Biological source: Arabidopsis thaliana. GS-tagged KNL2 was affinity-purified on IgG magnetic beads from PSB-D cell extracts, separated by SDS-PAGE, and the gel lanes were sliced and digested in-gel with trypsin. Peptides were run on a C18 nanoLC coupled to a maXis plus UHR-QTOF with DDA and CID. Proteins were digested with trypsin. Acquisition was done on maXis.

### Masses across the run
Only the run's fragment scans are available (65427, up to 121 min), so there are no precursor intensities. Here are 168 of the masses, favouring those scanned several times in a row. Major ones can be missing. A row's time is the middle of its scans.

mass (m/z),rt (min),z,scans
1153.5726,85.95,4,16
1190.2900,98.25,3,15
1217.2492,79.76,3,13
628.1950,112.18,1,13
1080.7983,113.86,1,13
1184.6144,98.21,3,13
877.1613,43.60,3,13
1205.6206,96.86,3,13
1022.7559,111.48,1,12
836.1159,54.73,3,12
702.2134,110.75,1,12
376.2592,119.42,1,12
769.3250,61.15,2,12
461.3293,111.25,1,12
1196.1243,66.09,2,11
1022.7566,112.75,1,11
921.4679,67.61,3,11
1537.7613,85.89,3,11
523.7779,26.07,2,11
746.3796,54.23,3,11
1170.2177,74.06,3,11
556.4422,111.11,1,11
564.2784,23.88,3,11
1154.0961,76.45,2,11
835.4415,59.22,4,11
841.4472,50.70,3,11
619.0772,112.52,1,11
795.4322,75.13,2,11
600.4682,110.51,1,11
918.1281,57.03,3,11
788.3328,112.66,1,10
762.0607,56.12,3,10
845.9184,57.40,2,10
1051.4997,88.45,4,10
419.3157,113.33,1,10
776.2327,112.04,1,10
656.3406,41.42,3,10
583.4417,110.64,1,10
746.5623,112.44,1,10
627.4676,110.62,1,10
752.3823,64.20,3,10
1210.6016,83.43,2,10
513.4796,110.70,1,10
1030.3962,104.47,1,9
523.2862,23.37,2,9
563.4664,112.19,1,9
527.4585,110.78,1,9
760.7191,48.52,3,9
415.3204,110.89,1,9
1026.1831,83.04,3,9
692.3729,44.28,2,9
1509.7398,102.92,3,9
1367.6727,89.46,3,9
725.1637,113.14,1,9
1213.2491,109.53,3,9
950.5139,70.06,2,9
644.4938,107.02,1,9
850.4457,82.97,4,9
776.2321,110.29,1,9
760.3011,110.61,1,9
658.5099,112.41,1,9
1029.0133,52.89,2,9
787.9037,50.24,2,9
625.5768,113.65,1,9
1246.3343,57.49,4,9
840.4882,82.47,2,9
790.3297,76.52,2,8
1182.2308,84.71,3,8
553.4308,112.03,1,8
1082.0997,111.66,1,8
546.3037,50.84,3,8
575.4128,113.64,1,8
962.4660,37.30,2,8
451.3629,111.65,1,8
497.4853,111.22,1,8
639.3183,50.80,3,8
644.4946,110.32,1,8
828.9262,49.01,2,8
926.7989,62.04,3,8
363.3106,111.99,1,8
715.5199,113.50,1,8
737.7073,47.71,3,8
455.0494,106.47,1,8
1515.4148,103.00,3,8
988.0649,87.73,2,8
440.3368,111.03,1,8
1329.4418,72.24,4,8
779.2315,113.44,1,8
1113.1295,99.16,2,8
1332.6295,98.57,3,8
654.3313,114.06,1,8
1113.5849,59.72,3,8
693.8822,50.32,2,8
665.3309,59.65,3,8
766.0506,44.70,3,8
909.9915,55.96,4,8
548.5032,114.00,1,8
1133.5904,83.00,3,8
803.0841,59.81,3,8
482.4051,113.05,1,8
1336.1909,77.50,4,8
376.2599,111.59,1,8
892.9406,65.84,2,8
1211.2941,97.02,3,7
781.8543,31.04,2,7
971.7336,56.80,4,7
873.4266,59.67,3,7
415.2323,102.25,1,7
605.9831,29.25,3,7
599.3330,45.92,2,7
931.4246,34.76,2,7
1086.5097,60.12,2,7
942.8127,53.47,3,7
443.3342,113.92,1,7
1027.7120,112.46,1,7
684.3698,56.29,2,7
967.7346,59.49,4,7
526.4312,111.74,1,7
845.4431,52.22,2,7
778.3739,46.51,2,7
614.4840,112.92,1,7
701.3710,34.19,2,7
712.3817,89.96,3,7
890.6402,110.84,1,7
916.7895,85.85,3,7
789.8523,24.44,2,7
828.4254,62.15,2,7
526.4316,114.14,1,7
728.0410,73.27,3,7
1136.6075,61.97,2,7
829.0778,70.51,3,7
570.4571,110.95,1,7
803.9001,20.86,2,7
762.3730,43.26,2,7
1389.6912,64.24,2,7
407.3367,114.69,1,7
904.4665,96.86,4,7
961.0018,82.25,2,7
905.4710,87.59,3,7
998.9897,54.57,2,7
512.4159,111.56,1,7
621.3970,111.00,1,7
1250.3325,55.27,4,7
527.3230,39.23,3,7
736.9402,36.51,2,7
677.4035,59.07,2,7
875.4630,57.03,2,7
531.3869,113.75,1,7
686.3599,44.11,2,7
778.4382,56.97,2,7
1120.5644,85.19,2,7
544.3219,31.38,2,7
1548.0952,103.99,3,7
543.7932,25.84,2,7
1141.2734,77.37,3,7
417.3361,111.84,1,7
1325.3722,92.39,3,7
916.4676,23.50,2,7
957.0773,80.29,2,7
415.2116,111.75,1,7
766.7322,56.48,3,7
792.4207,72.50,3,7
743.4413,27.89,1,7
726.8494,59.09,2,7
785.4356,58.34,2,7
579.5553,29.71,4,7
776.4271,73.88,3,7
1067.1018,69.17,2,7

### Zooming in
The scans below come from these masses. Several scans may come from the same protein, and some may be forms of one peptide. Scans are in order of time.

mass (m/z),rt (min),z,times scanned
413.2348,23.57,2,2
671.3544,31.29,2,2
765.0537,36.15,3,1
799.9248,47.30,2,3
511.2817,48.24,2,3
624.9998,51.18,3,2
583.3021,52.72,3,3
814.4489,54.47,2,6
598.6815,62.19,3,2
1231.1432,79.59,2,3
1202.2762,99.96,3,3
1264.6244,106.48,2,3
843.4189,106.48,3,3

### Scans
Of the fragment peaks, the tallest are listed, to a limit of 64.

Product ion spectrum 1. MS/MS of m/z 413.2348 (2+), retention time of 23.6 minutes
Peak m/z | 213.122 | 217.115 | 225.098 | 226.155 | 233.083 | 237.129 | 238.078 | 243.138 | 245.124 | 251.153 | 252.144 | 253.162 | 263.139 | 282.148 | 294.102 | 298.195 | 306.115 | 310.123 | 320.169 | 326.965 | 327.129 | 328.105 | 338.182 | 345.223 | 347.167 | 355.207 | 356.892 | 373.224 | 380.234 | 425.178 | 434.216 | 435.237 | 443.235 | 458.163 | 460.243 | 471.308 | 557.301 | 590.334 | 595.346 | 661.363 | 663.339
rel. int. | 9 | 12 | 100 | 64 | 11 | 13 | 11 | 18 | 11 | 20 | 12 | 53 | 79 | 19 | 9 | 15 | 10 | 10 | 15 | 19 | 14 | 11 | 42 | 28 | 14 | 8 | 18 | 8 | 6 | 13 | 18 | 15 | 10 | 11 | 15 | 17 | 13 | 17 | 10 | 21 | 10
Peak labels: 263.139 [y2 +PF] | 225.098 [b2 +SH] | 338.182 [b3 +I] | 435.237 [b4 +P] | 373.224 [y3-H2O] | 320.169 [b3-H2O]
Best match: SHIPKPF
Reliability: 90%

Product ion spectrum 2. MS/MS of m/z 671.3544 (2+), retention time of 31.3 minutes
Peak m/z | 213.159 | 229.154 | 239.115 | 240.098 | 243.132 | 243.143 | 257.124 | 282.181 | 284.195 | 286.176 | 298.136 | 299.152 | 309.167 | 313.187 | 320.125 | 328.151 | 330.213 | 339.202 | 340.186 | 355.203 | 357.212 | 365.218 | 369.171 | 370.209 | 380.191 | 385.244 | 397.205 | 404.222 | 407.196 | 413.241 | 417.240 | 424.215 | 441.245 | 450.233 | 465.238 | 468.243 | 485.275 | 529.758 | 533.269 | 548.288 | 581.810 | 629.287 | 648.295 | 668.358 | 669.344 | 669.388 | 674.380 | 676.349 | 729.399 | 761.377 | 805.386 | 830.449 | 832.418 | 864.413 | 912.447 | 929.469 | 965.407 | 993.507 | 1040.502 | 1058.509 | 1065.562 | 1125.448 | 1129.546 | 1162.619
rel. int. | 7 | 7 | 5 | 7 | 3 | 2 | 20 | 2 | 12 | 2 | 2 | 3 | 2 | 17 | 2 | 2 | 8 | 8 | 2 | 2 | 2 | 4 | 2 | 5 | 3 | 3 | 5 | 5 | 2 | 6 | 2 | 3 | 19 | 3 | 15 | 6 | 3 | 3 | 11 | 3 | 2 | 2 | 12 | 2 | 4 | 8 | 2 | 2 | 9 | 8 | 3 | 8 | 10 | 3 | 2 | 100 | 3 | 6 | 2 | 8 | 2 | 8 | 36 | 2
Peak labels: 404.222 [y3 +QTR] | 533.269 [y4 +E] | 648.295 [y5 +D] | 761.377 [y6 +I] | 832.418 [y7 +A] | 929.469 [y8 +P] | 465.238 [y8^2] | 1058.509 [y9 +E] | 529.758 [y9^2] | 1129.546 [y10 +A] | 213.159 [b2 +LV] | 284.195 [b3 +A] | 413.241 [b4 +E] | 912.447 [y8-NH3] | 1040.502 [y9-H2O] | 385.244 [a4] | 282.181 [PAI internal] | 397.205 [VAEP internal]
Best match: LVAEPAIDEQTR
Reliability: 99%

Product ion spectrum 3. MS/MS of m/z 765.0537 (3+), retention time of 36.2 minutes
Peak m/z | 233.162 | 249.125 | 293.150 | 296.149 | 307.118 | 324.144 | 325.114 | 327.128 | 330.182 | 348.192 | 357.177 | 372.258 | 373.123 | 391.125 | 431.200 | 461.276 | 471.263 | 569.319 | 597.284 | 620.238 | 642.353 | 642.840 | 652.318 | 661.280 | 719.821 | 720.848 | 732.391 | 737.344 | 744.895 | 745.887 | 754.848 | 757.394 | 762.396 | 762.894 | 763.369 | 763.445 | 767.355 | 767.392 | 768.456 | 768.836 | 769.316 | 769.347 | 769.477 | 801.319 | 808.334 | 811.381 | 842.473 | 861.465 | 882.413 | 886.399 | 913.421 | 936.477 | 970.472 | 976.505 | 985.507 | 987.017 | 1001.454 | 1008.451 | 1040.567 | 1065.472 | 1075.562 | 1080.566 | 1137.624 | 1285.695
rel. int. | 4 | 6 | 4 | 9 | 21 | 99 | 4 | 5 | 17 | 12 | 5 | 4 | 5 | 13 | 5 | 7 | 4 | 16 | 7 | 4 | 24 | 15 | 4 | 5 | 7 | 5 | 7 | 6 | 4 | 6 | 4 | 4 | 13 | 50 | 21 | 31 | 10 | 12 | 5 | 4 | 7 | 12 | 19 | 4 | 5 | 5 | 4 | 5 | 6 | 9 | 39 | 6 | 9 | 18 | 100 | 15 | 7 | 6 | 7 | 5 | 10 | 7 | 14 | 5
Peak labels: 861.465 [y7] | 1075.562 [y9 +VD] | 1285.695 [y11 +PI] | 985.507 [y19^2] | 324.144 [b2 +WH] | 808.334 [b8] | 1008.451 [b10 +IS] | 296.149 [a2]
Best match: WHPAGDSGISPIVDSEKEQIK
Reliability: 90%

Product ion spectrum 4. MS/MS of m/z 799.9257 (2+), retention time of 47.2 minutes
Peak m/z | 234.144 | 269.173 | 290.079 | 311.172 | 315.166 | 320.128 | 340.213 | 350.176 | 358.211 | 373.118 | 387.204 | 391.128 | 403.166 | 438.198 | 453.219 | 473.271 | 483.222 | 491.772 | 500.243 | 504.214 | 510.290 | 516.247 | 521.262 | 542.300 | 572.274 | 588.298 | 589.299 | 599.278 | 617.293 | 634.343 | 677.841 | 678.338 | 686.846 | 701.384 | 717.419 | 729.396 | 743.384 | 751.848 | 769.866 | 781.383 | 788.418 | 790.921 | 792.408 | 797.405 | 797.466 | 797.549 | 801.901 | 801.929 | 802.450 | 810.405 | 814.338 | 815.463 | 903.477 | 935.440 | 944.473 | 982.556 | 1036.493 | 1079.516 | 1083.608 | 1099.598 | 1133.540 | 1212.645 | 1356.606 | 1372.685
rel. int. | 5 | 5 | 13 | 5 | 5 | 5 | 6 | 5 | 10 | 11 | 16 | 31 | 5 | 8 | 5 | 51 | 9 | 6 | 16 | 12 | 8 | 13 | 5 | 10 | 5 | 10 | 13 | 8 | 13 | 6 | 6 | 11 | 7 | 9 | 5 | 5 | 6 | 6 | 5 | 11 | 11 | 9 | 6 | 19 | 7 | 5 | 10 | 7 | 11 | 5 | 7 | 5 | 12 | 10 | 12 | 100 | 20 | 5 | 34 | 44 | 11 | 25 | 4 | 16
Peak labels: 473.271 [y5] | 588.298 [y6 +D] | 701.384 [y7 +L] | 982.556 [y10 +PAL] | 491.772 [y10^2] | 1083.608 [y11 +T] | 542.300 [y11^2] | 1212.645 [y12 +E] | 1372.685 [y13 +C[+57.0215]] | 686.846 [y13^2] | 743.384 [y14^2 +I] | 387.204 [b3 +LIC[+57.0215]] | 516.247 [b4 +E] | 617.293 [b5 +T] | 358.211 [y4-H2O] | 677.841 [y13-H2O^2] | 678.338 [y13-NH3^2] | 599.278 [b5-H2O] | 589.299 [a5] | 790.921 [parent-H2O^2] | 290.079 [C[+57.0215]E internal] | 373.118 [C[+57.0215]ET-H2O internal] | 391.128 [C[+57.0215]ET internal] | 403.166 [IC[+57.0215]E internal] | 504.214 [IC[+57.0215]ET internal] | 510.290 [PALLD internal]
Best match: LIC[+57.0215]ETPALLDPSAAK
Reliability: 99%
Apparently also in the isolation window: LNSANPVADAESIVAK [z=2] - 315.166 [b3] | 500.243 [b5] | 903.477 [y9] | 1099.598 [y11]

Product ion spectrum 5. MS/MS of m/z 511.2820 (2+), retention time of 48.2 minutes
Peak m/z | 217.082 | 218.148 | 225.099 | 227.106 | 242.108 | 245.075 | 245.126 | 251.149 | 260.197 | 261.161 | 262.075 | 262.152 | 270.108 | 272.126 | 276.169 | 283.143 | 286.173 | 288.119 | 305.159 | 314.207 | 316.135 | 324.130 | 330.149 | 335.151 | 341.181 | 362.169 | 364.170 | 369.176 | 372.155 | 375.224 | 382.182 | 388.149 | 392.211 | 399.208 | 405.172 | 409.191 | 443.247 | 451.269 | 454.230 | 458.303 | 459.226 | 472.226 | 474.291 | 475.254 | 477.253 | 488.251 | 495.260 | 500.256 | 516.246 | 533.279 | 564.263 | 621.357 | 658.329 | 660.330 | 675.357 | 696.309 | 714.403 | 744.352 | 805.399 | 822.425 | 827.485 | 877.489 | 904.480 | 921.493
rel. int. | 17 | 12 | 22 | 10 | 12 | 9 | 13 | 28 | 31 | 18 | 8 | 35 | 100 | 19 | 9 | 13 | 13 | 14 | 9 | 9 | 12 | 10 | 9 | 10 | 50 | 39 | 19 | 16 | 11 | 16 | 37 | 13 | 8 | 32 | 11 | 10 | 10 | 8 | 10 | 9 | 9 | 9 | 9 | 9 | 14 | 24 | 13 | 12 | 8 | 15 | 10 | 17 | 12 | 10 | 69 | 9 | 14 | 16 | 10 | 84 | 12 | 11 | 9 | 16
Peak labels: 260.197 [y2 +LK] | 375.224 [y3 +D] | 474.291 [y4 +V] | 621.357 [y5 +F] | 217.082 [b2 +TD] | 288.119 [b3 +A] | 270.108 [b3-H2O] | 744.352 [b7-H2O]
Best match: TDALFVDLK
Reliability: 99%

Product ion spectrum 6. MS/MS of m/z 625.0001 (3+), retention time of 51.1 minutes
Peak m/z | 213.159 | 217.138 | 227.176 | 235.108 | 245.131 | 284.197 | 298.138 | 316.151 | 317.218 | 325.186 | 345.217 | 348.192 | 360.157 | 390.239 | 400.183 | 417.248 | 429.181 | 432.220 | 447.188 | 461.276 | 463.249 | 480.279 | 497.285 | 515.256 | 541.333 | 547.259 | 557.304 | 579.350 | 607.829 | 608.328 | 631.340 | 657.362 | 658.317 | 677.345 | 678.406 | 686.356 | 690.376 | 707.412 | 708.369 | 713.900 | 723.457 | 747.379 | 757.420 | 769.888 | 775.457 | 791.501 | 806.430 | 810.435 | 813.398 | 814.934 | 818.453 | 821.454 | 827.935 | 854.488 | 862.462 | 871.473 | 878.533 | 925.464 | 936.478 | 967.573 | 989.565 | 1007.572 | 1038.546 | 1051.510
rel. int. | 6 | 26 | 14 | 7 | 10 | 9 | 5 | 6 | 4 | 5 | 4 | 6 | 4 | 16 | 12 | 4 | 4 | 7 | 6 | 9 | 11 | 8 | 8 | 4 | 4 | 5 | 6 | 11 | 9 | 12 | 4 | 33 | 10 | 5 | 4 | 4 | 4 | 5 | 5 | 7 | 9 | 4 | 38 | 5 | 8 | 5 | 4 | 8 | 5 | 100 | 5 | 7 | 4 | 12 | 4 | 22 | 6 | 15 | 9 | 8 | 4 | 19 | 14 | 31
Peak labels: 432.220 [y3 +QER] | 658.317 [y5 +PE] | 557.304 [y9^2] | 607.829 [y10^2 +T] | 657.362 [y11^2 +V] | 713.900 [y12^2 +I] | 757.420 [y13^2 +S] | 814.934 [y14^2 +D] | 871.473 [y15^2 +L] | 245.131 [b2 +ML] | 360.157 [b3 +D] | 447.188 [b4 +S] | 862.462 [y15-H2O^2] | 429.181 [b4-H2O] | 217.138 [a2] | 213.159 [IV internal] | 298.138 [LDS-H2O internal] | 316.151 [LDS internal] | 608.328 [y10^2 isotope]
Best match: MLDSIVTLVSRPEQER
Reliability: 99%

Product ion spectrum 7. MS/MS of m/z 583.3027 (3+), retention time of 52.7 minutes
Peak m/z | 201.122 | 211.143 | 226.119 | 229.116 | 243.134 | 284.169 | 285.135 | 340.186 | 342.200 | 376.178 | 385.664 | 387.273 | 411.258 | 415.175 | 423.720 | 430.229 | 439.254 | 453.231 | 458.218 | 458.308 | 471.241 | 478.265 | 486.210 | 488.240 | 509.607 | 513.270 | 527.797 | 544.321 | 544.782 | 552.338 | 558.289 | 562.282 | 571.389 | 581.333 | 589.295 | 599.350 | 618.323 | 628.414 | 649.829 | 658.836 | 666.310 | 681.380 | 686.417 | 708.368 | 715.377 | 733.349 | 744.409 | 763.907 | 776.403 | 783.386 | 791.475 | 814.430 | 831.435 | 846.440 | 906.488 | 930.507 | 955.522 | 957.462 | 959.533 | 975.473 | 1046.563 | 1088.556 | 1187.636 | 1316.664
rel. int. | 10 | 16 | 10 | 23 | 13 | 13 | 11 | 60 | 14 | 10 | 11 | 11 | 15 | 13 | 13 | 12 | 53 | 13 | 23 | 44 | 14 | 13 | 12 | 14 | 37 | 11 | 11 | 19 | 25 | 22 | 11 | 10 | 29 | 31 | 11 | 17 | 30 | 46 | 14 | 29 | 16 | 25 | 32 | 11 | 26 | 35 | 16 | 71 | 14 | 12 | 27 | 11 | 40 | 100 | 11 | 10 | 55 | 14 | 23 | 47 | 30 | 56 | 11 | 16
Peak labels: 387.273 [y3 +VLR] | 458.308 [y4 +A] | 571.389 [y5 +L] | 628.414 [y6 +G] | 791.475 [y7 +Y] | 458.218 [b5] | 959.533 [y9-NH3] | 430.229 [a5]
Best match: ALSDAADQANYGLAVLR
Reliability: 90%

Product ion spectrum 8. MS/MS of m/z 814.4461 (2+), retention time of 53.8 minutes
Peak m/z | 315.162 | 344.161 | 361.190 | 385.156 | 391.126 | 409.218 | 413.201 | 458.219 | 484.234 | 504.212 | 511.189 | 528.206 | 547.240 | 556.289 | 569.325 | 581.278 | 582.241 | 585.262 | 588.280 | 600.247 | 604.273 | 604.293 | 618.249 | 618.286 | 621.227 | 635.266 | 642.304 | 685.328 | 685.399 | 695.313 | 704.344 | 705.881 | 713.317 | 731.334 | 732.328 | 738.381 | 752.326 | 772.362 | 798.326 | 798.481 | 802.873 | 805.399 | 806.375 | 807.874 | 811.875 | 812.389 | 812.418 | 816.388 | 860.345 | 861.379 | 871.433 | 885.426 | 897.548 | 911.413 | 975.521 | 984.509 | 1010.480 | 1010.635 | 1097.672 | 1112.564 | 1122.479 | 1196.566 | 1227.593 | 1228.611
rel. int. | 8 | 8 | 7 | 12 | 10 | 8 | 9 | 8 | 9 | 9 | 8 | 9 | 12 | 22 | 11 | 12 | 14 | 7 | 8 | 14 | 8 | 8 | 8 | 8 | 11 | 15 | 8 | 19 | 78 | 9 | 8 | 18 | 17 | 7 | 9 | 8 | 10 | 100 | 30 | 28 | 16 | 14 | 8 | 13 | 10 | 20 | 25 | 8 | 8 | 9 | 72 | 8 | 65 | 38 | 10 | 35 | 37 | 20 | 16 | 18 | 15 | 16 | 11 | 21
Peak labels: 685.399 [y6] | 798.481 [y7 +I] | 897.548 [y8 +V] | 1010.635 [y9 +I] | 1097.672 [y10 +S] | 618.249 [b5] | 731.334 [b6 +I] | 385.156 [b3-H2O] | 600.247 [b5-H2O] | 713.317 [b6-H2O] | 812.389 [b7-H2O]
Best match: EIC[+57.0215]QSIVIPNVSLR
Reliability: 90%
Apparently also in the isolation window: ELTSWVIYSEEDR [z=2] - 635.266 [y5] | 798.326 [y6] | 911.413 [y7] | 1010.480 [y8]

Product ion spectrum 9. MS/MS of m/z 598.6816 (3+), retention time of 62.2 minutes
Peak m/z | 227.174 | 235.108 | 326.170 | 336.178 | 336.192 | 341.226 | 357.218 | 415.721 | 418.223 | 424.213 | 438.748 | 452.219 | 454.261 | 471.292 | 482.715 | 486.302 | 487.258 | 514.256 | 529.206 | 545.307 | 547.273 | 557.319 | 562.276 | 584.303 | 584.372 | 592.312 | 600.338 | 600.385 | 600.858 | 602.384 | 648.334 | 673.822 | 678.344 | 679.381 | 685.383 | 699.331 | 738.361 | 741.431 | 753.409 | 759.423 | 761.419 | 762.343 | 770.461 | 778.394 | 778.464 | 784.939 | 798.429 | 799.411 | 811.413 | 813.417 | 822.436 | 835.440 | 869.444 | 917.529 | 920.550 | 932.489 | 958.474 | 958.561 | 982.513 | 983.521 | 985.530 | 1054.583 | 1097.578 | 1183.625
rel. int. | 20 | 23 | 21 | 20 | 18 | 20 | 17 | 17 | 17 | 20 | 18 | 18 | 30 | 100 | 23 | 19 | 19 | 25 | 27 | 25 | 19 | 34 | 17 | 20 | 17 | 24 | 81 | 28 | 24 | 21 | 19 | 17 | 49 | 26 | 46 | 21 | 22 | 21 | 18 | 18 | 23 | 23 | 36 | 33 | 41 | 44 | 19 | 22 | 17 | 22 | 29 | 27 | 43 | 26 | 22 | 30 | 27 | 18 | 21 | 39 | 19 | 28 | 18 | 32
Peak labels: 471.292 [y4] | 584.372 [y5 +I] | 770.461 [y6 +W] | 917.529 [y7 +F] | 1054.583 [y8 +H] | 1183.625 [y9 +E] | 592.312 [y9^2] | 227.174 [b2 +II] | 357.218 [y3-NH3] | 454.261 [y4-NH3] | 759.423 [b13-NH3^2]
Best match: IITAIVEHFWIPNLK
Reliability: 99%

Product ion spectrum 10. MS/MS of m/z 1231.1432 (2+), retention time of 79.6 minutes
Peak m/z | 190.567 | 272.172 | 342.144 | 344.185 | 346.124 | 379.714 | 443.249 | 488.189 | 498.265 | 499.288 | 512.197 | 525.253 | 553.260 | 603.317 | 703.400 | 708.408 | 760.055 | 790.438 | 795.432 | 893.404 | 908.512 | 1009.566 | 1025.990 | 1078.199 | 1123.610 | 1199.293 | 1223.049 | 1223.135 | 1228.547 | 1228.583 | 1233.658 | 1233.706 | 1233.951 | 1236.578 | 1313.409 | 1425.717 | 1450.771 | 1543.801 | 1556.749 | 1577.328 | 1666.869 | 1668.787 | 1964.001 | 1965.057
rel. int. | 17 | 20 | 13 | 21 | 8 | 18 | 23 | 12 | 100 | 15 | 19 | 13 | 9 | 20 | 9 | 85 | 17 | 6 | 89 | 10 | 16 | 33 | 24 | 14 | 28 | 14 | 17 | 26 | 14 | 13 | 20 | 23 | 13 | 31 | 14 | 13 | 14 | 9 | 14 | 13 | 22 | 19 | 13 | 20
Peak labels: 272.172 [y2 +PR] | 498.265 [y4 +PE] | 708.408 [y6 +PI] | 795.432 [y7 +S] | 908.512 [y8 +L] | 1009.566 [y9 +T] | 1123.610 [y10 +N] | 1543.801 [y13 +C[+57.0215]FL] | 344.185 [b3 +ETL] | 443.249 [b4 +V] | 703.400 [b6 +FL] | 790.438 [b7 +S] | 1666.869 [b14] | 1964.001 [b17 +SPI]
Best match: ETLVFLSQC[+57.0215]FLNTLSPIPEPR
Reliability: 98%

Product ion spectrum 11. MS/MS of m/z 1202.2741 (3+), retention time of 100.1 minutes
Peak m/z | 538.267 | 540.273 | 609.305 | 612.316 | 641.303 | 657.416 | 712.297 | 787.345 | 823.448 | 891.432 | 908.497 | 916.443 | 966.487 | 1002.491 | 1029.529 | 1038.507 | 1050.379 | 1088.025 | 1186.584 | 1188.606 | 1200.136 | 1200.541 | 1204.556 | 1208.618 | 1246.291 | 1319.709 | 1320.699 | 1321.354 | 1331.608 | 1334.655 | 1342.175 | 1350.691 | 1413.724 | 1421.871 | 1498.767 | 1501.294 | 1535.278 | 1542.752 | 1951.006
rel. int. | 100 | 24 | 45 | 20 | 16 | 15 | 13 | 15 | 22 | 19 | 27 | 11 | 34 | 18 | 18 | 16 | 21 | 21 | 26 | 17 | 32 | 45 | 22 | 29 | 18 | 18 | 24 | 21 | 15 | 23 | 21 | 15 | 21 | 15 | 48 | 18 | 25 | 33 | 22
Peak labels: 538.267 [y4] | 609.305 [y5 +A] | 908.497 [y8 +SVI] | 1186.584 [y10 +DY] | 1413.724 [y12 +NL] | 1542.752 [y13 +E]
Best match: LVASPSTDEQGFYILNTIIENLDYSVIAPYMK
Reliability: 60%
Other possibilities: none of these, probability 40%

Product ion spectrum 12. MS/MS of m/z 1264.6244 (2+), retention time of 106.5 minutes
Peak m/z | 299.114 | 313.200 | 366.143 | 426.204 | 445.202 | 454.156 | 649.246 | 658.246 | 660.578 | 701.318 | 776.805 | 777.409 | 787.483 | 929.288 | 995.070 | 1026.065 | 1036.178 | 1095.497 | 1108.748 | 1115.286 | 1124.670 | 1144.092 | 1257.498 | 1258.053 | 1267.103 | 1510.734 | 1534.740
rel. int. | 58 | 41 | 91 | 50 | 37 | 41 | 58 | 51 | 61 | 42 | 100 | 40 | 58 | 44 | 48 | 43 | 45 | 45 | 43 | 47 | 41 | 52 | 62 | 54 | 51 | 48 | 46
Peak labels: 787.483 [y6] | 649.246 [b5]
Best match: NEEEFQGFLNEFASVVWTLLR
Reliability: 60%
Other possibilities: none of these, probability 40%

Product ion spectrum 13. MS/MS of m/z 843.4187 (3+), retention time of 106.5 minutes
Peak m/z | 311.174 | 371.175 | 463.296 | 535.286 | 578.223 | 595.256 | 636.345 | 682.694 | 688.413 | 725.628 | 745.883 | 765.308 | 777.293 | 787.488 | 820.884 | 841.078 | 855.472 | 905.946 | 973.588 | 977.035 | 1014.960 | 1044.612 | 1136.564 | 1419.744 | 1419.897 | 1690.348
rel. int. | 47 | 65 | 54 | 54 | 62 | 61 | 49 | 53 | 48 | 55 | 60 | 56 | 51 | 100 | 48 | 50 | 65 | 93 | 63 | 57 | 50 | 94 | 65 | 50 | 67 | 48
Peak labels: 688.413 [y5] | 787.488 [y6 +V] | 973.588 [y8 +SV] | 1044.612 [y9 +A] | 777.293 [b6]
Best match: NEEEFQGFLNEFASVVWTLLR
Reliability: 90%

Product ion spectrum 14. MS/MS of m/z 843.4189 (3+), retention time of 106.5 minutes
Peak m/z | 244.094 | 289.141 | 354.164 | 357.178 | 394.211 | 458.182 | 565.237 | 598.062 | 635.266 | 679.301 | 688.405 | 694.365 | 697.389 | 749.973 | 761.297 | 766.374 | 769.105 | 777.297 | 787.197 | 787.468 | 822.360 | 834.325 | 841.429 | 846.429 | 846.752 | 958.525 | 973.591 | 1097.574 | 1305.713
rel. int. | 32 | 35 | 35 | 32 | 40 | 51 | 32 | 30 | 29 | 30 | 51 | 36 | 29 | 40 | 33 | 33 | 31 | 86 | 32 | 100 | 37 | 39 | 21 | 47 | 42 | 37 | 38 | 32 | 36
Same precursor as scan 13 and at about the same time. The peaks in common include that scan's b6, y5 and y8.
Peak labels: 688.405 [y5] | 787.468 [y6 +V] | 973.591 [y8 +SV] | 244.094 [b2 +NE] | 777.297 [b6] | 834.325 [b7 +G]
Best match: NEEEFQGFLNEFASVVWTLLR
Reliability: 90%

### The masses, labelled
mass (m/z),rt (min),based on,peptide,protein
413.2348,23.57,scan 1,SHIPKPF,CAS
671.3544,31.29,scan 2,LVAEPAIDEQTR,CAS
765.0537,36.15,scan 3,WHPAGDSGISPIVDSEKEQIK,CAS
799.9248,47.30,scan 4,LIC[+57.0215]ETPALLDPSAAK,CAS
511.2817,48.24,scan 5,TDALFVDLK,CAS
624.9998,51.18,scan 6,MLDSIVTLVSRPEQER,CAS
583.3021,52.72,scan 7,ALSDAADQANYGLAVLR,CAS
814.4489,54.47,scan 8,EIC[+57.0215]QSIVIPNVSLR,CAS
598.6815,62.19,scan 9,IITAIVEHFWIPNLK,CAS
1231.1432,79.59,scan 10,ETLVFLSQC[+57.0215]FLNTLSPIPEPR,CAS
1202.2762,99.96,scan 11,LVASPSTDEQGFYILNTIIENLDYSVIAPYMK (uncertain),"CAS, if the peptide is right"
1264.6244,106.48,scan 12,NEEEFQGFLNEFASVVWTLLR (uncertain),"CAS, if the peptide is right"
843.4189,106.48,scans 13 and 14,NEEEFQGFLNEFASVVWTLLR,CAS

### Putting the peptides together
- Scans 1, 2, 3, 4, 5, 6, 7, 8, 9, 10, 13 and 14: 11 peptides of Exportin-2 (CAS, Q9ZPY7). These scans cover residues 6-26, 32-60, 75-95, 172-180, 290-310, 349-362, 497-503, 819-833, 851-865 and 870-885 of its 972 residues. Scans 11 and 12 may belong here too.